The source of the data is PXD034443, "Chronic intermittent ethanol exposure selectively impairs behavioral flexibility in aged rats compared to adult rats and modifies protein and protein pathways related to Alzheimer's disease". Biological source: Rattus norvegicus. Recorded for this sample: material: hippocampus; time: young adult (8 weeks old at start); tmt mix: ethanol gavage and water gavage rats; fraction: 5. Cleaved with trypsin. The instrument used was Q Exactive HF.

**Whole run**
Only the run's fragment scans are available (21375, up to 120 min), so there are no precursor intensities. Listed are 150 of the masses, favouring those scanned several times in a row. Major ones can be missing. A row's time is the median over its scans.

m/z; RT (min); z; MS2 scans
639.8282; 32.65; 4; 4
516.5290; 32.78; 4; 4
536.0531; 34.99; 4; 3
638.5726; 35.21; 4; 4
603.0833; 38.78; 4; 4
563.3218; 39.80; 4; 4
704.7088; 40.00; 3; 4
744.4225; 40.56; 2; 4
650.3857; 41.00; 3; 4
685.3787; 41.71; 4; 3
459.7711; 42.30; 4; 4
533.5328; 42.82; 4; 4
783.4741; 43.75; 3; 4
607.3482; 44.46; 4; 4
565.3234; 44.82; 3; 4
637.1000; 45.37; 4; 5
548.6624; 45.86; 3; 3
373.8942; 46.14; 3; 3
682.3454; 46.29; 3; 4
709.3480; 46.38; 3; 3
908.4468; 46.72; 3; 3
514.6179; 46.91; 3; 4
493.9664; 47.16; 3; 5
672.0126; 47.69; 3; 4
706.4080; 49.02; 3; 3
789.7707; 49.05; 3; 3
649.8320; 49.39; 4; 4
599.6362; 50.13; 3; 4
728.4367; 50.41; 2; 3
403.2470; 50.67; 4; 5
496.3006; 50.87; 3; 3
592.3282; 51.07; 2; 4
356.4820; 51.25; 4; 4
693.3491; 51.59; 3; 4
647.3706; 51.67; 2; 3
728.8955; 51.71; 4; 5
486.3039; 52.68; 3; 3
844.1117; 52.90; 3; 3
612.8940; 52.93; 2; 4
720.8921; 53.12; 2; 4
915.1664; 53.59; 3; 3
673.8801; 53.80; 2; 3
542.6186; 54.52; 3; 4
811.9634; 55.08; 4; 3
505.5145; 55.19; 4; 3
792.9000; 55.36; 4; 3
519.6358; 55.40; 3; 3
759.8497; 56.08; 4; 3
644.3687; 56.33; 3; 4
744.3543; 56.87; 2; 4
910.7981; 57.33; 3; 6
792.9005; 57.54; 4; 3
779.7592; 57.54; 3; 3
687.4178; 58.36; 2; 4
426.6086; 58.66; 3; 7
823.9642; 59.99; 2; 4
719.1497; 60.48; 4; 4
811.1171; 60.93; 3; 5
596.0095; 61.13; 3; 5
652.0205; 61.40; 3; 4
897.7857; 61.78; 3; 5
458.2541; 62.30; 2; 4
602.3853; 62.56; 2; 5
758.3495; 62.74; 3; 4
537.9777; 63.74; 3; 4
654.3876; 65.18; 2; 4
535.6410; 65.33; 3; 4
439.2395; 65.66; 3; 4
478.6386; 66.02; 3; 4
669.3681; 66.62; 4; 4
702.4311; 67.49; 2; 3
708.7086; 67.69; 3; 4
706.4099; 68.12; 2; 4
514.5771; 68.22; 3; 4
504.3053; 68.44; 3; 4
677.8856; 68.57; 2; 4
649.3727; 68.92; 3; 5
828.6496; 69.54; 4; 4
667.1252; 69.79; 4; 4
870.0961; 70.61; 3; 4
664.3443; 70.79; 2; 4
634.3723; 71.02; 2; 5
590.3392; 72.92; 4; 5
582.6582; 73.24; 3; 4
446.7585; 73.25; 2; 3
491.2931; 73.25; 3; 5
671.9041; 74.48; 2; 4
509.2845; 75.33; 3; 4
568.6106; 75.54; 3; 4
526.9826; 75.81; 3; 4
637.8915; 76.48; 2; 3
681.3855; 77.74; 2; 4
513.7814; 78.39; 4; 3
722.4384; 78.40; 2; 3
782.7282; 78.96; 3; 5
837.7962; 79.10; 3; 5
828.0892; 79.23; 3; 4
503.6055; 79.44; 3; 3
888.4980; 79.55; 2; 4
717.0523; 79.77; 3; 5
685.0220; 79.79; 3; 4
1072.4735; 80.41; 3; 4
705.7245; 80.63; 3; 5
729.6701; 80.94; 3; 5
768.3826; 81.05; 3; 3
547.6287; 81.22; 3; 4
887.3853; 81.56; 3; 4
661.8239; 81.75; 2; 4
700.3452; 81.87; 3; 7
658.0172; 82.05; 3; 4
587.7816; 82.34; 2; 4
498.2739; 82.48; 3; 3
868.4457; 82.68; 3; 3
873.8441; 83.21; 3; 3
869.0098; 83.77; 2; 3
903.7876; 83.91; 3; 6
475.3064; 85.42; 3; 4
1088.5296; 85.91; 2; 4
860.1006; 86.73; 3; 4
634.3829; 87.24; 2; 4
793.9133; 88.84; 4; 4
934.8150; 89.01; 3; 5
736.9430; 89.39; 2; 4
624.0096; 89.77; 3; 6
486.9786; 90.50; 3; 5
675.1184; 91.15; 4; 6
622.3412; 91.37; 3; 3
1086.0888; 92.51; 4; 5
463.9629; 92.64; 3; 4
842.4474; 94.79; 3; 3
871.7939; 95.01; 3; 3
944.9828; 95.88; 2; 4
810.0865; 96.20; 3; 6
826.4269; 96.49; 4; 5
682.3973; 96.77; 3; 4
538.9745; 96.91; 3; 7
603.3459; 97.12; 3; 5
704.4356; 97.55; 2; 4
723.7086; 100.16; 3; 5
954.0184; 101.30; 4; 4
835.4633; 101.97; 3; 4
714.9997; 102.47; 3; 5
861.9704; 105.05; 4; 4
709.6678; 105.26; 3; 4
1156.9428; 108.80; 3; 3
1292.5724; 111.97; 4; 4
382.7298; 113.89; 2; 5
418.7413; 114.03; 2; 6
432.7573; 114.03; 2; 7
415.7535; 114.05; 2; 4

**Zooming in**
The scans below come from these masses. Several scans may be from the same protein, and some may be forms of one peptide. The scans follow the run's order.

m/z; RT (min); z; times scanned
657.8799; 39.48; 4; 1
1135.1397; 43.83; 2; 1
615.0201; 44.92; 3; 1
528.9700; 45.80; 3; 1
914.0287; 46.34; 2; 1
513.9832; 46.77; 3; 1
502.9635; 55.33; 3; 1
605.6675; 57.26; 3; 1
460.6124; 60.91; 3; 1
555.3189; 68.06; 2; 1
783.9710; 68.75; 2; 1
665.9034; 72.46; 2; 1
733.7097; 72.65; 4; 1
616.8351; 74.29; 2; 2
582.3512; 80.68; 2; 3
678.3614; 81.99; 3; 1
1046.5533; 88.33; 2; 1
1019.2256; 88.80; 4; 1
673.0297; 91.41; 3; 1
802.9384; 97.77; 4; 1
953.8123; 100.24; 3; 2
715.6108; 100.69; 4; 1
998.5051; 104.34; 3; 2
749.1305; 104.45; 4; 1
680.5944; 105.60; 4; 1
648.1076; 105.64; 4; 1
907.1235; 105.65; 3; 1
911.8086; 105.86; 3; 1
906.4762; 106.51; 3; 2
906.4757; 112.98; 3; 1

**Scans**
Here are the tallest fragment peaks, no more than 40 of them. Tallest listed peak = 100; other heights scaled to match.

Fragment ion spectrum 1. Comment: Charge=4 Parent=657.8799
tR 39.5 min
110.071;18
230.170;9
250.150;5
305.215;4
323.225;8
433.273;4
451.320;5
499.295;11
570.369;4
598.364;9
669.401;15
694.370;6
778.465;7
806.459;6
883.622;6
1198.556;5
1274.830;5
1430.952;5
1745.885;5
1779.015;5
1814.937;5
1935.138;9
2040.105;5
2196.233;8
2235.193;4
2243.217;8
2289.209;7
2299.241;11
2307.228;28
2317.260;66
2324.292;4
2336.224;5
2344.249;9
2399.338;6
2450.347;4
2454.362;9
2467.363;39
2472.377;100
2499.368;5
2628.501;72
Assignment: [+304.2071]-QSSSPYEDK[+304.2071]DK[+304.2071]K[+304.2071], probability 0.90
Peaks accounted for:
451.320: y1
883.622: y2
1430.952: y4
1935.138: y8
2196.233: y11
433.273: b1
694.370: b4
1198.556: b8
1745.885: b10
2628.501: p
305.215: whole tag

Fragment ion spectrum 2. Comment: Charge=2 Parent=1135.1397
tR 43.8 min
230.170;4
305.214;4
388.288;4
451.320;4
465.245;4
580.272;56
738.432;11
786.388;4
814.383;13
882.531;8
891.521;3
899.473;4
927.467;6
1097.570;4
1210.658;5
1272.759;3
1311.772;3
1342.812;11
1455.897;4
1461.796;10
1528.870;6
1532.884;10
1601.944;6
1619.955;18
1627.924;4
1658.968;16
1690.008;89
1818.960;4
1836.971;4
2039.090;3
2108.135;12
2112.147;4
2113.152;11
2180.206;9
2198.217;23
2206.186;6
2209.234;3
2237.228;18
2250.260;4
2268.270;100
Assignment: [+304.2071]-C[+57.0215]DPHIGLLHR[+28.0313]GTEK[+304.2071], probability 0.90
Peaks accounted for:
451.320: y1
738.432: y4
1342.812: y9
1455.897: y10
1690.008: y12
465.245: b1
580.272: b2
814.383: b4
927.467: b5
1097.570: b7
1210.658: b8
1818.960: b13
786.388: a4
899.473: a5
305.214: whole tag

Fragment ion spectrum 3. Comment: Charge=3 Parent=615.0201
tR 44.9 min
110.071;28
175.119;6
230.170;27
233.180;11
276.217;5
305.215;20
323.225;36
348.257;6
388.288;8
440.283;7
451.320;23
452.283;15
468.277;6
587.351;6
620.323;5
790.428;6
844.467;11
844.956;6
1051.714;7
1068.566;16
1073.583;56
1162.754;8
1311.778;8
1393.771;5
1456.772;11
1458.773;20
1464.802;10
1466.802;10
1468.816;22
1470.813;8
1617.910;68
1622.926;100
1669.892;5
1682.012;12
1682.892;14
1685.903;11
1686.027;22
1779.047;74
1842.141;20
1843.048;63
Assignment: [+304.2071]-YSEEM[+15.9949]K[+304.2071]K[+304.2071], probability 0.90
Peaks accounted for:
451.320: y1
468.277: b1
1311.778: y6-CH4SO
440.283: a1
1843.048: p
305.215: whole tag

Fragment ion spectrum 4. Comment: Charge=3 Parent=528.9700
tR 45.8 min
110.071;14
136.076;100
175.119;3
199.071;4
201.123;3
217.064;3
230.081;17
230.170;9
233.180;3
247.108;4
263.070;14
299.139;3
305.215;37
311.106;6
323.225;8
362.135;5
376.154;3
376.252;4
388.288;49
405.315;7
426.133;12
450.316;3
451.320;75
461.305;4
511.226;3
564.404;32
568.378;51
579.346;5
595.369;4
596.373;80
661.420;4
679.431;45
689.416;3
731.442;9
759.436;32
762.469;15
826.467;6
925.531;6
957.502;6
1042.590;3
Assignment: K[+304.2071]YYM[+15.9949]DLK[+304.2071], probability 0.85
Peaks accounted for:
451.320: y1
564.404: y2
679.431: y3
826.467: y4
596.373: b2
759.436: b3
661.420: y3-H2O
762.469: y4-CH4SO
925.531: y5-CH4SO
579.346: b2-NH3
957.502: b5-CH4SO
405.315: a1
568.378: a2
731.442: a3
263.070: int M[+15.9949]D
311.106: int YM[+15.9949]
376.154: int M[+15.9949]DL
426.133: int YM[+15.9949]D
136.076: Imm-Y
305.215: whole tag

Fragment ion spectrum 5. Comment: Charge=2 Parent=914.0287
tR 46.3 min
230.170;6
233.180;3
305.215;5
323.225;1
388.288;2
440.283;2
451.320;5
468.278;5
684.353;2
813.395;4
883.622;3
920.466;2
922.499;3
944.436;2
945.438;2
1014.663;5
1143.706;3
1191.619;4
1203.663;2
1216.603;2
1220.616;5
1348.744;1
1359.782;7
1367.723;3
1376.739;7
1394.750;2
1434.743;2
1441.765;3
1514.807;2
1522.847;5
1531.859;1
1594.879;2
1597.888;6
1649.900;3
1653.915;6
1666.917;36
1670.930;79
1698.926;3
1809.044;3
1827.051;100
Assignment: [+304.2071]-YSEEMK[+304.2071]K[+304.2071], probability 0.90
Peaks accounted for:
451.320: y1
883.622: y2
1014.663: y3
1143.706: y4
1359.782: y6
468.278: b1
684.353: b3
813.395: b4
944.436: b5
1376.739: b6
440.283: a1
1348.744: a6
1827.051: p
305.215: whole tag
945.438: b5 13C

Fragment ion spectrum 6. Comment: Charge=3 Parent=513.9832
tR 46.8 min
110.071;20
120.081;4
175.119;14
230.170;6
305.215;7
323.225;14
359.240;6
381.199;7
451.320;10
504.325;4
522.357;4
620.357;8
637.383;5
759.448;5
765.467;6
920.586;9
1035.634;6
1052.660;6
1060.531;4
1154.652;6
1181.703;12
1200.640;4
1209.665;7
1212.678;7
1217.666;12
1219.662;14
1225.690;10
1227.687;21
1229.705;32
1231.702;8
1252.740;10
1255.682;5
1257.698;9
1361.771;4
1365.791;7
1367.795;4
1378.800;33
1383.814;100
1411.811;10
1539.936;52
Assignment: [+304.2071]-SLDK[+304.2071]EAIR, probability 0.65; else [+304.2071]-LDSK[+304.2071]EALR, probability 0.05
Peaks accounted for (top candidate):
175.119: y1
359.240: y3
920.586: y5
620.357: b3
1052.660: b4
1181.703: b5
1252.740: b6
1035.634: b4-NH3
1539.936: p
305.215: whole tag

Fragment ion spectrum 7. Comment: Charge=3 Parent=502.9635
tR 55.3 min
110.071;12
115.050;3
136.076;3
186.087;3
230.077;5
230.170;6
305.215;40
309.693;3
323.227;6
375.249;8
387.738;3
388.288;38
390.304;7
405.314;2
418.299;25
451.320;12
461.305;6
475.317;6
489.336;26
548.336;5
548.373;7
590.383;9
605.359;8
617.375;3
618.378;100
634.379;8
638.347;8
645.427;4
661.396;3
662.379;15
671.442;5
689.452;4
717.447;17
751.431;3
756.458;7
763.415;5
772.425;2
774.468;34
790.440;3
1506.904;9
Assignment: [+304.2071]-IAEVGAGGN[-17.0265]K[+304.2071], probability 0.75
Peaks accounted for:
451.320: y1
548.336: y2
605.359: y3
662.379: y4
790.440: y6
418.299: b1
489.336: b2
618.378: b3
717.447: b4
774.468: b5
756.458: b5-H2O
390.304: a1
590.383: a3
689.452: a4
115.050: int GG
186.087: int GAG
305.215: whole tag

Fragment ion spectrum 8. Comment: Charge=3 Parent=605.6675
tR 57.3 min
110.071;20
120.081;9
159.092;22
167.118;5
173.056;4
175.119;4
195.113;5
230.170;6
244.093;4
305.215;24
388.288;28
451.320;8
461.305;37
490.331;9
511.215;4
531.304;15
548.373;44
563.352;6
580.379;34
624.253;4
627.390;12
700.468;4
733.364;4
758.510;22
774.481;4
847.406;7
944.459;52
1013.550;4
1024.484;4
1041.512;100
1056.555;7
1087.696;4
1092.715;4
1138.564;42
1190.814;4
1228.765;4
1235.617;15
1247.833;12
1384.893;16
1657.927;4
Assignment: FK[+304.2071]PPPPNSDIGWR, probability 0.99
Peaks accounted for:
175.119: y1
531.304: y4
733.364: y6
847.406: y7
944.459: y8
1041.512: y9
1138.564: y10
1235.617: y11
580.379: b2
774.481: b4
1024.484: y9-NH3
563.352: b2-NH3
167.118: int PP-CO
195.113: int PP
511.215: int PPNSD
120.081: Imm-F
159.092: Imm-W
305.215: whole tag

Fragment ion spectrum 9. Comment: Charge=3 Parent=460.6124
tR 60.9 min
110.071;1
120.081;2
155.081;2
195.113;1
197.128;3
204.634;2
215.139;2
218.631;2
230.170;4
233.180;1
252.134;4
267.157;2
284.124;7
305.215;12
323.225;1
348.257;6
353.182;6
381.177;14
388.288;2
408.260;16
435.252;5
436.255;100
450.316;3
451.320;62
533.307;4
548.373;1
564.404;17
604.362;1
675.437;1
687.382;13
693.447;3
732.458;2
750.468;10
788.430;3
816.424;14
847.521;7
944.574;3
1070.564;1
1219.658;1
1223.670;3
Assignment: [+304.2071]-MPPGEIK[+304.2071], probability 0.99
Peaks accounted for:
451.320: y1
564.404: y2
693.447: y3
750.468: y4
847.521: y5
944.574: y6
436.255: b1
533.307: b2
687.382: b4
816.424: b5
675.437: y3-H2O
732.458: y4-H2O
408.260: a1
788.430: a5
155.081: int PG
195.113: int PP
252.134: int PPG
284.124: int PGE
381.177: int PPGE
305.215: whole tag

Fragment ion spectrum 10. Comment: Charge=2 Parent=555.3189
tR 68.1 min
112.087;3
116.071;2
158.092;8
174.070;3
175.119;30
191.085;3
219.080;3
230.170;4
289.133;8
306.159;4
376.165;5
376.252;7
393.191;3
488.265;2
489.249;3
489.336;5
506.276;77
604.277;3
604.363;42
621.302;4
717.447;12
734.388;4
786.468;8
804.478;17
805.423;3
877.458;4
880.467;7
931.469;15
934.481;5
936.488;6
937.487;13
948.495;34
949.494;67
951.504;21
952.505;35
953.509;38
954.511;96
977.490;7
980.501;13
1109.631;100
Assignment: [+304.2071]-ALDLSMR, probability 0.99
Peaks accounted for:
175.119: y1
306.159: y2
393.191: y3
506.276: y4
621.302: y5
734.388: y6
376.252: b1
489.336: b2
604.363: b3
717.447: b4
804.478: b5
158.092: y1-NH3
289.133: y2-NH3
376.165: y3-NH3
488.265: y4-H2O
489.249: y4-NH3
604.277: y5-NH3
786.468: b5-H2O
1109.631: p
112.087: Imm-R-NH3

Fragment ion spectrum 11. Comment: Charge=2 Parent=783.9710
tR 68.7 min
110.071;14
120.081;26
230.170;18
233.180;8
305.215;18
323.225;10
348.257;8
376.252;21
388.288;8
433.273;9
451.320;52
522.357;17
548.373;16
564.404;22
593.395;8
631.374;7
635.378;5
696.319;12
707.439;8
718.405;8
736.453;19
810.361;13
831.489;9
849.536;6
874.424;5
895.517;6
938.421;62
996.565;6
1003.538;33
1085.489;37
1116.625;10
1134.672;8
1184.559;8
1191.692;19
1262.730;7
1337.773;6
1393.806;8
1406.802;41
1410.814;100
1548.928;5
Assignment: [+304.2071]-AGPTSLGDIK[+304.2071], probability 0.99
Peaks accounted for:
451.320: y1
564.404: y2
736.453: y4
849.536: y5
1134.672: y8
1191.692: y9
376.252: b1
433.273: b2
631.374: b4
718.405: b5
831.489: b6
1003.538: b8
1116.625: b9
348.257: a1
305.215: whole tag

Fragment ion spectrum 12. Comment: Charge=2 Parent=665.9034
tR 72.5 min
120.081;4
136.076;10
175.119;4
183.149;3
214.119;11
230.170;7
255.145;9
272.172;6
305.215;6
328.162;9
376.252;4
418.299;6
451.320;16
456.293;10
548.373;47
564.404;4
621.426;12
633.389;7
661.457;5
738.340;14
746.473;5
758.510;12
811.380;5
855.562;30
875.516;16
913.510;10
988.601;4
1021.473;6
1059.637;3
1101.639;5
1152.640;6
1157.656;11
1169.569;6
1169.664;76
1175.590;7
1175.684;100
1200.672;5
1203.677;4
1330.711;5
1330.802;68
Assignment: [+304.2071]-INTIEIAPR, probability 0.90
Peaks accounted for:
175.119: y1
272.172: y2
456.293: y4
913.510: y8
418.299: b1
633.389: b3
746.473: b4
875.516: b5
988.601: b6
1059.637: b7
255.145: y2-NH3
1330.802: p
305.215: whole tag

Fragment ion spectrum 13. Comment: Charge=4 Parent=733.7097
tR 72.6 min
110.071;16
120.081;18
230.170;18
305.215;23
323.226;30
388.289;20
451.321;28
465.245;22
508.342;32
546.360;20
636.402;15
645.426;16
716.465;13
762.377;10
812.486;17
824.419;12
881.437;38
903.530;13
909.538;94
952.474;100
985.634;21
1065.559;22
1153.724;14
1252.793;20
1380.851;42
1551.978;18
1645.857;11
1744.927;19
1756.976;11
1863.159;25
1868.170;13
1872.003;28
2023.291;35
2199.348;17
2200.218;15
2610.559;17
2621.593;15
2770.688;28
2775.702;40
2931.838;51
Assignment: [+304.2071]-TFK[+304.2071]PAVQPLK[+304.2071]PPTYK[+304.2071], probability 0.99
Peaks accounted for:
451.321: y1
812.486: y4
909.538: y5
1551.978: y8
985.634: b3
1153.724: b5
1252.793: b6
1380.851: b7
2023.291: b10
2931.838: p
120.081: Imm-F
305.215: whole tag

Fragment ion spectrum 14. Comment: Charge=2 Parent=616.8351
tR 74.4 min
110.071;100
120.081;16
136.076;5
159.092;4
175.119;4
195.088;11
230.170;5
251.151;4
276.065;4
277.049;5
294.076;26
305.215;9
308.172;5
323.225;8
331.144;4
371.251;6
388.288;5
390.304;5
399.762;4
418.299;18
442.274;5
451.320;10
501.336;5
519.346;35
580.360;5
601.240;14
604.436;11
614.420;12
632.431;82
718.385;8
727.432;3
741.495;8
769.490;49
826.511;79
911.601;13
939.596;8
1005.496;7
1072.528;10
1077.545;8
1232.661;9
Assignment: [+304.2071]-LTLHGLC[+57.0215]D, probability 0.99
Peaks accounted for:
294.076: y2
601.240: y5
418.299: b1
519.346: b2
632.431: b3
769.490: b4
826.511: b5
939.596: b6
276.065: y2-H2O
501.336: b2-H2O
614.420: b3-H2O
390.304: a1
604.436: a3
741.495: a4
911.601: a6
1232.661: p
195.088: int HG
251.151: int LH
308.172: int LHG
331.144: int GLC[+57.0215]
110.071: Imm-H
305.215: whole tag

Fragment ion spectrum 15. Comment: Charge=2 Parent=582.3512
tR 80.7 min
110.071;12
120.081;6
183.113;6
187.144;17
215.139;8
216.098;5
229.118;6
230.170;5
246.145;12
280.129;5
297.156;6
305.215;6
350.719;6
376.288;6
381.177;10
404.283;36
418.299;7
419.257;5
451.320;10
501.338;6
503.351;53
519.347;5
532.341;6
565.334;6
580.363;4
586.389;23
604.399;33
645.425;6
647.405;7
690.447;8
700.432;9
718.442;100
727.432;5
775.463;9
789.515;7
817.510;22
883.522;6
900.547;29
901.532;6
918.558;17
Assignment: [+304.2071]-VVTNVTLN, probability 0.99
Peaks accounted for:
246.145: y2
404.283: b1
503.351: b2
604.399: b3
718.442: b4
817.510: b5
918.558: b6
229.118: y2-NH3
586.389: b3-H2O
700.432: b4-H2O
900.547: b6-H2O
901.532: b6-NH3
376.288: a1
690.447: a4
789.515: a5
187.144: int TL-CO
215.139: int TL
216.098: int TN
305.215: whole tag

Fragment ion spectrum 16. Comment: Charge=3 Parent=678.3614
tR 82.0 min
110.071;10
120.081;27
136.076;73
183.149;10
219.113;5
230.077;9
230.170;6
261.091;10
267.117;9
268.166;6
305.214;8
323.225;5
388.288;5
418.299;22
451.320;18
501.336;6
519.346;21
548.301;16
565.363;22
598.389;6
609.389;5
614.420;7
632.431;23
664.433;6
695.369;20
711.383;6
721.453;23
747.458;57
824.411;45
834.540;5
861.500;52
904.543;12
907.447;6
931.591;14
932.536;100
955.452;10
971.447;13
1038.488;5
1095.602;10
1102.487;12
Assignment: [+304.2071]-GGEFEM[+15.9949]MPLGVNK[+304.2071], probability 0.65; else [+304.2071]-GGEFEMM[+15.9949]PLGVNK[+304.2071], probability 0.30
Peaks accounted for (top candidate):
451.320: y1
565.363: y2
664.433: y3
721.453: y4
834.540: y5
931.591: y6
548.301: b3
695.369: b4
824.411: b5
971.447: b6
1102.487: b7
907.447: b6-CH4SO
1038.488: b7-CH4SO
268.166: int PLG
120.081: Imm-F
305.214: whole tag

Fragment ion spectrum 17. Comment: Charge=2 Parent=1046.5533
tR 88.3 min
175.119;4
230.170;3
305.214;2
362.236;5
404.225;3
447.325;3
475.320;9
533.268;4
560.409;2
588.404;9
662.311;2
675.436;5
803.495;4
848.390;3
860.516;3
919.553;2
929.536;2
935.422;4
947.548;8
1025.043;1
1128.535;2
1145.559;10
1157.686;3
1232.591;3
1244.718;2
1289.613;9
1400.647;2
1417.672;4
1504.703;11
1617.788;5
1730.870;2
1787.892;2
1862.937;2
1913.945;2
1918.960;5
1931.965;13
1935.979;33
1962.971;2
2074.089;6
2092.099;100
Assignment: [+304.2071]-GLLSQGSPLSWEETQR, probability 0.99
Peaks accounted for:
175.119: y1
404.225: y3
533.268: y4
662.311: y5
848.390: y6
935.422: y7
1145.559: y9
1232.591: y10
1289.613: y11
1417.672: y12
1504.703: y13
1617.788: y14
1730.870: y15
362.236: b1
475.320: b2
588.404: b3
675.436: b4
803.495: b5
860.516: b6
947.548: b7
1157.686: b9
1244.718: b10
1128.535: y9-NH3
1400.647: y12-NH3
929.536: b7-H2O
447.325: a2
560.409: a3
919.553: a7
2092.099: p
305.214: whole tag

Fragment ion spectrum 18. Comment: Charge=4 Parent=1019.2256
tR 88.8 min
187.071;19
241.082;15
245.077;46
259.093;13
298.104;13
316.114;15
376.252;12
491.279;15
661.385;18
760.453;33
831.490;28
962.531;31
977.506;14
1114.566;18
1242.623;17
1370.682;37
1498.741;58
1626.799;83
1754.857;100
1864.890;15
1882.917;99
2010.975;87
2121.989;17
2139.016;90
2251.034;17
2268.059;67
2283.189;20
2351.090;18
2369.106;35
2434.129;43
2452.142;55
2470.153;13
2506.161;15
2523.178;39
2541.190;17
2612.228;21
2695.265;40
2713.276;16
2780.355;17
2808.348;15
Assignment: [+304.2071]-AAC[+57.0215]EQLHQQQQQQQEETTAATLLLQGEEEGEED, probability 0.90
Peaks accounted for:
376.252: b1
977.506: b6
1114.566: b7
1242.623: b8
1370.682: b9
1498.741: b10
1626.799: b11
1754.857: b12
1882.917: b13
2010.975: b14
245.077: y2-H2O
1864.890: b13-H2O
2121.989: b15-H2O
2251.034: b16-H2O
187.071: int GE
241.082: int EE-H2O
259.093: int EE
298.104: int GEE-H2O
316.114: int GEE

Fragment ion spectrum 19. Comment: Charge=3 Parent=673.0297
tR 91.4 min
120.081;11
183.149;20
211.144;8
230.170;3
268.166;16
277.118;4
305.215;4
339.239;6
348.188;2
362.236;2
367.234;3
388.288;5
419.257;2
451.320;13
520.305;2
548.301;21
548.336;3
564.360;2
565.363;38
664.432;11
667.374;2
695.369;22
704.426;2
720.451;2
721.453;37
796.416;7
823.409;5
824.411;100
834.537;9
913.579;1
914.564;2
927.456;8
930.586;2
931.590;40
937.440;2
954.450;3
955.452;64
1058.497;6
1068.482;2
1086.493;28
Assignment: [+304.2071]-GGEFEMMPLGVNK[+304.2071], probability 0.99
Peaks accounted for:
451.320: y1
565.363: y2
664.432: y3
721.453: y4
834.537: y5
931.590: y6
362.236: b1
419.257: b2
548.301: b3
695.369: b4
824.411: b5
955.452: b6
1086.493: b7
548.336: y2-NH3
704.426: y4-NH3
914.564: y6-NH3
937.440: b6-H2O
1068.482: b7-H2O
520.305: a3
667.374: a4
796.416: a5
927.456: a6
1058.497: a7
183.149: int PL-CO
211.144: int PL
268.166: int PLG
277.118: int EF
367.234: int PLGV
120.081: Imm-F
305.215: whole tag

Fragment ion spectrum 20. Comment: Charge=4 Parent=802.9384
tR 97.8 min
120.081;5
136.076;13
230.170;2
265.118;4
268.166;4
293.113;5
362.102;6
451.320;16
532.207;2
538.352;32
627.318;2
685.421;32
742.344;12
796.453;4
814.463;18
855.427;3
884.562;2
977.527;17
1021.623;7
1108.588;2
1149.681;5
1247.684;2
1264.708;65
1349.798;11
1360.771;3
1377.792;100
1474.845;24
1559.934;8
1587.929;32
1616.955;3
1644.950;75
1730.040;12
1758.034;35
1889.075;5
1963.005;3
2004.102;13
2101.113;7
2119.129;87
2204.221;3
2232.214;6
Assignment: [+304.2071]-IRPGGVHQDLPLGLMDDIYEFSK[+304.2071], probability 0.99
Peaks accounted for:
451.320: y1
538.352: y2
685.421: y3
814.463: y4
977.527: y5
884.562: b6
1021.623: b7
1149.681: b8
1264.708: b9
1377.792: b10
1474.845: b11
1587.929: b12
1644.950: b13
1758.034: b14
1889.075: b15
2004.102: b16
2119.129: b17
2232.214: b18
796.453: y4-H2O
1247.684: b9-NH3
1360.771: b10-NH3
2101.113: b17-H2O
1349.798: a10
1559.934: a12
1616.955: a13
1730.040: a14
2204.221: a18
265.118: int YE-CO
268.166: int PLG
293.113: int YE
362.102: int MDD
627.318: int PLGLMD
120.081: Imm-F
136.076: Imm-Y

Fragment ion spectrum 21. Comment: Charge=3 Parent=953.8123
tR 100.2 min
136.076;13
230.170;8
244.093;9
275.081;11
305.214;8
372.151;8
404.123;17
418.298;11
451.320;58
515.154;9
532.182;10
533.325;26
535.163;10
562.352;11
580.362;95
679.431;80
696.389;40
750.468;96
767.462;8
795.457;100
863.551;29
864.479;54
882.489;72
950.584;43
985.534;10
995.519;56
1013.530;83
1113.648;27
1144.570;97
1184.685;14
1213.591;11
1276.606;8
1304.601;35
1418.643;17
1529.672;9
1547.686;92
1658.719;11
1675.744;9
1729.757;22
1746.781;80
Assignment: [+304.2071]-LDYVSMMC[+57.0215]NEQAYSLAVEK[+304.2071], probability 0.99
Peaks accounted for:
451.320: y1
580.362: y2
679.431: y3
750.468: y4
863.551: y5
950.584: y6
1113.648: y7
1184.685: y8
418.298: b1
533.325: b2
696.389: b3
795.457: b4
882.489: b5
1013.530: b6
1144.570: b7
1304.601: b8
1418.643: b9
1547.686: b10
1675.744: b11
1746.781: b12
562.352: y2-H2O
864.479: b5-H2O
995.519: b6-H2O
1529.672: b10-H2O
1658.719: b11-NH3
1729.757: b12-NH3
767.462: a4
985.534: a6
1276.606: a8
244.093: int NE
275.081: int C[+57.0215]N
372.151: int NEQ
404.123: int C[+57.0215]NE
532.182: int C[+57.0215]NEQ
535.163: int MC[+57.0215]NE
136.076: Imm-Y
305.214: whole tag

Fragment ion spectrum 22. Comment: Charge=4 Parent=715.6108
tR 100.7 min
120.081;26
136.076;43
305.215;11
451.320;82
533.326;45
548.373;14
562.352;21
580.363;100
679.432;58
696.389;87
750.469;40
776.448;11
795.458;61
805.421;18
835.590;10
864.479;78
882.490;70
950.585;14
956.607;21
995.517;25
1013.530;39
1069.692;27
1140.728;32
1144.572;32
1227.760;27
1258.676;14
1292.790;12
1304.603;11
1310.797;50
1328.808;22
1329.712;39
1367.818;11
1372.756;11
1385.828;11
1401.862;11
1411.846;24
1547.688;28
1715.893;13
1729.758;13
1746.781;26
The same neutral mass as scan 21, in a different charge state. Recurring here: that scan's b8, b10, b12, y1, y2, y3, y4 and y6.
Assignment: [+304.2071]-LDYVSMMC[+57.0215]NEQAYSLAVEK[+304.2071], probability 0.99
Peaks accounted for:
451.320: y1
580.363: y2
679.432: y3
750.469: y4
950.585: y6
533.326: b2
696.389: b3
795.458: b4
882.490: b5
1013.530: b6
1144.572: b7
1304.603: b8
1547.688: b10
1746.781: b12
562.352: y2-H2O
864.479: b5-H2O
995.517: b6-H2O
1729.758: b12-NH3
136.076: Imm-Y
305.215: whole tag

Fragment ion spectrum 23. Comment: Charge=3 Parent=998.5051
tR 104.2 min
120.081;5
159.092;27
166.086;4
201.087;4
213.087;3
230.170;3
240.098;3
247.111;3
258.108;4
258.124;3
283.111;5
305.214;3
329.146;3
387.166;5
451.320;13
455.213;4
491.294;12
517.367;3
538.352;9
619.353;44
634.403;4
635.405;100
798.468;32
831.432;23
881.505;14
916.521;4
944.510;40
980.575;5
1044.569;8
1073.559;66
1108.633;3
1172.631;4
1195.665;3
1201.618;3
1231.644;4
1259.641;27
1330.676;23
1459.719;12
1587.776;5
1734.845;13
Assignment: [+304.2071]-WQPDIEWAEQFSGAVM[+15.9949]YPSK[+304.2071], probability 0.99
Peaks accounted for:
451.320: y1
538.352: y2
635.405: y3
798.468: y4
1044.569: y6
1172.631: y8
491.294: b1
619.353: b2
831.432: b4
944.510: b5
1073.559: b6
1259.641: b7
1330.676: b8
1459.719: b9
1587.776: b10
1734.845: b11
881.505: y5-CH4SO
980.575: y6-CH4SO
1108.633: y8-CH4SO
1195.665: y9-CH4SO
916.521: a5
1231.644: a7
201.087: int AE
213.087: int PD
240.098: int EQ-H2O
247.111: int VM[+15.9949]
258.108: int EQ
258.124: int WA
329.146: int AEQ
387.166: int EWA
455.213: int PDIE
120.081: Imm-F
159.092: Imm-W
305.214: whole tag

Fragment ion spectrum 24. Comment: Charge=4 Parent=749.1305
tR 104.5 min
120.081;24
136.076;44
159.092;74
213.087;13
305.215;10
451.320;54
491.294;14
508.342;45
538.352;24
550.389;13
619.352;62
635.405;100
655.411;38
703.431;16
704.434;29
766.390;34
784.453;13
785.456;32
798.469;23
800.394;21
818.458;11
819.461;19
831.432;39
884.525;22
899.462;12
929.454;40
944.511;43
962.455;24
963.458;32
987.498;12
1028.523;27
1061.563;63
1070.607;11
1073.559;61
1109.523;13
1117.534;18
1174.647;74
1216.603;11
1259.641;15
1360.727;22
The same neutral mass as scan 23, in a different charge state and at about the same time. Shared peaks include scan 23's b4, b5, b6, b7, y1, y2, y3 and y4.
Assignment: [+304.2071]-WQPDIEWAEQFSGAVM[+15.9949]YPSK[+304.2071], probability 0.99
Peaks accounted for:
451.320: y1
538.352: y2
635.405: y3
798.469: y4
491.294: b1
619.352: b2
831.432: b4
944.511: b5
1073.559: b6
1259.641: b7
213.087: int PD
120.081: Imm-F
136.076: Imm-Y
159.092: Imm-W
305.215: whole tag

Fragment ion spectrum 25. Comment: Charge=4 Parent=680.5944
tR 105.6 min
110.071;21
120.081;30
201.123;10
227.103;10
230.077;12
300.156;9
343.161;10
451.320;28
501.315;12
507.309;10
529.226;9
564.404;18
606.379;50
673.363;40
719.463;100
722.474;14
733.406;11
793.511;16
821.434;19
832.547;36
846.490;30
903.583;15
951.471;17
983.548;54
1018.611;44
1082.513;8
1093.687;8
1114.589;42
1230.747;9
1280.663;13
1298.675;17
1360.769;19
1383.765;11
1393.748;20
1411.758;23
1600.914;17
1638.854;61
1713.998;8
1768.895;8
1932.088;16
Assignment: [+304.2071]-LADELHMPSLPEMMFGDNVLR, probability 0.99
Peaks accounted for:
501.315: y4
673.363: y6
951.471: y8
1082.513: y9
733.406: b4
846.490: b5
983.548: b6
1114.589: b7
1298.675: b9
1411.758: b10
1768.895: b13
1280.663: b9-H2O
1393.748: b10-H2O
1383.765: a10
110.071: Imm-H
120.081: Imm-F

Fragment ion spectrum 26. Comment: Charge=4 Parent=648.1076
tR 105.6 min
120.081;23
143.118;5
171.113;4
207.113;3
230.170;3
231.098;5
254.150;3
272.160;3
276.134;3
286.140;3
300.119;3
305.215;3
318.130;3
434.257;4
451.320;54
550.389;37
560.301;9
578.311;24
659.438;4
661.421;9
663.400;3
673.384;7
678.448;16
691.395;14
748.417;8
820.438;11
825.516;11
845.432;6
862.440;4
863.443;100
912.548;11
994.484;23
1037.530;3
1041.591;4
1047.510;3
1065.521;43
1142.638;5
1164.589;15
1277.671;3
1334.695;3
Assignment: [+304.2071]-EGSIGDMAVLGITESFQVK[+304.2071], probability 0.99
Peaks accounted for:
451.320: y1
550.389: y2
678.448: y3
825.516: y4
912.548: y5
1041.591: y6
1142.638: y7
434.257: b1
578.311: b3
691.395: b4
748.417: b5
863.443: b6
994.484: b7
1065.521: b8
1164.589: b9
1277.671: b10
1334.695: b11
661.421: y3-NH3
560.301: b3-H2O
673.384: b4-H2O
845.432: b6-H2O
1047.510: b8-H2O
663.400: a4
1037.530: a8
143.118: int IG-CO
171.113: int IG
231.098: int TE
254.150: int GIT-H2O
272.160: int GIT
276.134: int FQ
286.140: int IGD
300.119: int TES-H2O
318.130: int TES
120.081: Imm-F
305.215: whole tag

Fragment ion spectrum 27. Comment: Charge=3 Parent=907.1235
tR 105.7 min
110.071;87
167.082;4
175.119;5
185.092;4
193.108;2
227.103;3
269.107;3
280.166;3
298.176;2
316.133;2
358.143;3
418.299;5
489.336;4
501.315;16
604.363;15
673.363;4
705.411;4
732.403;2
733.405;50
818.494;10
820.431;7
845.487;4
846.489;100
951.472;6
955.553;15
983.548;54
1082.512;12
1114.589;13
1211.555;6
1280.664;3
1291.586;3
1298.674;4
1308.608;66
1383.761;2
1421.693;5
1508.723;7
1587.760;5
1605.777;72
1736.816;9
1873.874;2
The same neutral mass as scan 25, at another charge and at about the same time. Recurring here: scan 25's b5, b6, b7, b9, y4, y6, y8 and y9.
Assignment: [+304.2071]-LADELHMPSLPEMMFGDNVLR, probability 0.99
Peaks accounted for:
175.119: y1
501.315: y4
673.363: y6
820.431: y7
951.472: y8
1082.512: y9
1211.555: y10
1308.608: y11
1421.693: y12
1508.723: y13
1605.777: y14
1736.816: y15
1873.874: y16
418.299: b1
489.336: b2
604.363: b3
733.405: b4
846.489: b5
983.548: b6
1114.589: b7
1298.674: b9
1291.586: y11-NH3
1587.760: y14-H2O
1280.664: b9-H2O
705.411: a4
818.494: a5
955.553: a6
167.082: int PS-H2O
185.092: int PS
227.103: int PE
269.107: int HM
280.166: int PSL-H2O
298.176: int PSL
316.133: int MPS
358.143: int PEM
110.071: Imm-H

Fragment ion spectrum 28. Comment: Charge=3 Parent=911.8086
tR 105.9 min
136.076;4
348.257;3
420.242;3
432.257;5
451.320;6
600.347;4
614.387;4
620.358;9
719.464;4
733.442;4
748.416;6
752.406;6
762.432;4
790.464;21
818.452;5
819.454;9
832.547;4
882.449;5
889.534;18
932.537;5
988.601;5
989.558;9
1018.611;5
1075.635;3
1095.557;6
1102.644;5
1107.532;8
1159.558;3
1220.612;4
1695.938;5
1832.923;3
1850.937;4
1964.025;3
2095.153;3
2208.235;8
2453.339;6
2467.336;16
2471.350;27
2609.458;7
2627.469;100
Assignment: [+304.2071]-TVDIGVVSAEDALNYGFSGVM[+15.9949]LR, probability 0.90
Peaks accounted for:
882.449: y8
1159.558: y10
620.358: b3
733.442: b4
790.464: b5
889.534: b6
988.601: b7
1075.635: b8
818.452: y8-CH4SO
1095.557: y10-CH4SO
136.076: Imm-Y

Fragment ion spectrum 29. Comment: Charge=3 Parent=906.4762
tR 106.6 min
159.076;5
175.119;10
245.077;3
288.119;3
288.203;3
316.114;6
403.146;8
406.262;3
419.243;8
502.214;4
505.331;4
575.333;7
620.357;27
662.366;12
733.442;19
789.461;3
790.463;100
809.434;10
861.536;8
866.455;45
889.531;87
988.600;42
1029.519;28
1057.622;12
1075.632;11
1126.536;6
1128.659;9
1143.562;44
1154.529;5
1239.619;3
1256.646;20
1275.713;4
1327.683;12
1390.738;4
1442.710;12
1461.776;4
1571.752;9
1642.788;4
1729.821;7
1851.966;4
Relative to scan 28, the neutral mass is about 16.00 Da lighter. The peaks in common include scan 28's b3, b4, b5, b6, b7 and b8. Shifted by that mass: that scan's y8 to 866.455, y10 to 1143.562.
Assignment: [+304.2071]-TVDIGVVSAEDALNYGFSGVMLR, probability 0.99
Peaks accounted for:
175.119: y1
288.203: y2
419.243: y3
575.333: y5
662.366: y6
809.434: y7
866.455: y8
1029.519: y9
1143.562: y10
1256.646: y11
1327.683: y12
1442.710: y13
1571.752: y14
1642.788: y15
1729.821: y16
406.262: b1
505.331: b2
620.357: b3
733.442: b4
790.463: b5
889.531: b6
988.600: b7
1075.632: b8
1275.713: b10
1390.738: b11
1461.776: b12
1851.966: b15
1126.536: y10-NH3
1239.619: y11-NH3
1057.622: b8-H2O
1128.659: b9-H2O
861.536: a6
159.076: int SA
245.077: int ED
288.119: int SAE
316.114: int AED
403.146: int SAED

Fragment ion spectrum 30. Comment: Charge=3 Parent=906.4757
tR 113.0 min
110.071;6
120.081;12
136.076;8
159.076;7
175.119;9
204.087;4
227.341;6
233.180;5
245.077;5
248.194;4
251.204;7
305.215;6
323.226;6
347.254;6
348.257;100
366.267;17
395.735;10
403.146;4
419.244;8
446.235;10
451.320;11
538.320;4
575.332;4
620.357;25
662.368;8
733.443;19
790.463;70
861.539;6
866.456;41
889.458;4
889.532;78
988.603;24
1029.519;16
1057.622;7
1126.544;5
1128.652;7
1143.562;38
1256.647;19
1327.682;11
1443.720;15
Same precursor as scan 29, but 6 min later. Recurring here: that scan's y3, y5, y6, y8, y9, y10, y11 and y12.
Assignment: [+304.2071]-TVDIGVVSAEDALNYGFSGVMLR, probability 0.99
Peaks accounted for:
175.119: y1
419.244: y3
575.332: y5
662.368: y6
866.456: y8
1029.519: y9
1143.562: y10
1256.647: y11
1327.682: y12
620.357: b3
733.443: b4
790.463: b5
889.532: b6
988.603: b7
1126.544: y10-NH3
1057.622: b8-H2O
1128.652: b9-H2O
861.539: a6
159.076: int SA
245.077: int ED
403.146: int SAED
120.081: Imm-F
136.076: Imm-Y
305.215: whole tag

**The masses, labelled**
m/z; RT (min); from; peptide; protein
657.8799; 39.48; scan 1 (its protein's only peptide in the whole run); [+304.2071]-QSSSPYEDK[+304.2071]DK[+304.2071]K[+304.2071]; Srrm2 (rests on one peptide)
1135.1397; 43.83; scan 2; [+304.2071]-C[+57.0215]DPHIGLLHR[+28.0313]GTEK[+304.2071]; Ndufs2
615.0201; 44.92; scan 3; [+304.2071]-YSEEM[+15.9949]K[+304.2071]K[+304.2071]; Pura
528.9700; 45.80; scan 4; K[+304.2071]YYM[+15.9949]DLK[+304.2071]; Pura
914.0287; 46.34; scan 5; [+304.2071]-YSEEMK[+304.2071]K[+304.2071]; Pura
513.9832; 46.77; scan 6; [+304.2071]-SLDK[+304.2071]EAIR (uncertain); Mug1, if the peptide is right
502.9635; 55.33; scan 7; [+304.2071]-IAEVGAGGN[-17.0265]K[+304.2071] (uncertain); Pura, if the peptide is right
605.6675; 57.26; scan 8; FK[+304.2071]PPPPNSDIGWR; Gclc
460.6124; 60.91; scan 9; [+304.2071]-MPPGEIK[+304.2071]; Ndufs2
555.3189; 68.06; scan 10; [+304.2071]-ALDLSMR; Uqcrb
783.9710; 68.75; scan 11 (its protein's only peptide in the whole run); [+304.2071]-AGPTSLGDIK[+304.2071]; Trafd1 (rests on one peptide)
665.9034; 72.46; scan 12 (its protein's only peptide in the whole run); [+304.2071]-INTIEIAPR; Mrpl21 (rests on one peptide)
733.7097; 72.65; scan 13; [+304.2071]-TFK[+304.2071]PAVQPLK[+304.2071]PPTYK[+304.2071]; Mrps22
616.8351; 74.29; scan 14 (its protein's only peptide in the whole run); [+304.2071]-LTLHGLC[+57.0215]D; Tpm3 (rests on one peptide)
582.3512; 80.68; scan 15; [+304.2071]-VVTNVTLN; Ndufs2
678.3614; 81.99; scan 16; [+304.2071]-GGEFEM[+15.9949]MPLGVNK[+304.2071] (site uncertain); Mug1
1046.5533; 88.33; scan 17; [+304.2071]-GLLSQGSPLSWEETQR; Gclc
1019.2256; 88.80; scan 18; [+304.2071]-AAC[+57.0215]EQLHQQQQQQQEETTAATLLLQGEEEGEED; Pura
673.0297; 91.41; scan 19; [+304.2071]-GGEFEMMPLGVNK[+304.2071]; Mug1
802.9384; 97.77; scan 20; [+304.2071]-IRPGGVHQDLPLGLMDDIYEFSK[+304.2071]; Ndufs2
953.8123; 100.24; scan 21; [+304.2071]-LDYVSMMC[+57.0215]NEQAYSLAVEK[+304.2071]; Ndufs2
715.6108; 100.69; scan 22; [+304.2071]-LDYVSMMC[+57.0215]NEQAYSLAVEK[+304.2071]; Ndufs2
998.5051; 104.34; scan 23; [+304.2071]-WQPDIEWAEQFSGAVM[+15.9949]YPSK[+304.2071]; Ndufs2
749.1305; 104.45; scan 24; [+304.2071]-WQPDIEWAEQFSGAVM[+15.9949]YPSK[+304.2071]; Ndufs2
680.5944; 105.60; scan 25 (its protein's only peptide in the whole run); [+304.2071]-LADELHMPSLPEMMFGDNVLR; Tiprl (rests on one peptide)
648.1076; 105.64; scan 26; [+304.2071]-EGSIGDMAVLGITESFQVK[+304.2071]; Cct2
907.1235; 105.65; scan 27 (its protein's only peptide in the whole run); [+304.2071]-LADELHMPSLPEMMFGDNVLR; Tiprl (rests on one peptide)
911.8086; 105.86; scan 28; [+304.2071]-TVDIGVVSAEDALNYGFSGVM[+15.9949]LR; Ndufs2
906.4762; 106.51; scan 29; [+304.2071]-TVDIGVVSAEDALNYGFSGVMLR; Ndufs2
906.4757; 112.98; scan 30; [+304.2071]-TVDIGVVSAEDALNYGFSGVMLR; Ndufs2

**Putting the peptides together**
- Scans 2, 9, 15, 20, 21, 22, 23, 24, 28, 29 and 30: 7 peptides of NADH dehydrogenase [ubiquinone] iron-sulfur protein 2, mitochondrial (Ndufs2, Q641Y2). These scans cover residues 37-56, 76-83, 109-122, 139-157, 227-249, 272-294 and 351-357 of its 463 residues.
- Scans 3, 4, 5 and 18: 3 peptides of Purine rich element binding protein A (Pura, A0A8I5YBE8). These scans cover residues 153-159, 273-279 and 289-321 of its 321 residues. Scan 7 may belong here too.
- Scans 8 and 17: 2 peptides of Glutamate--cysteine ligase catalytic subunit (Gclc, P19468). These scans cover residues 2-17 and 411-423 of its 637 residues.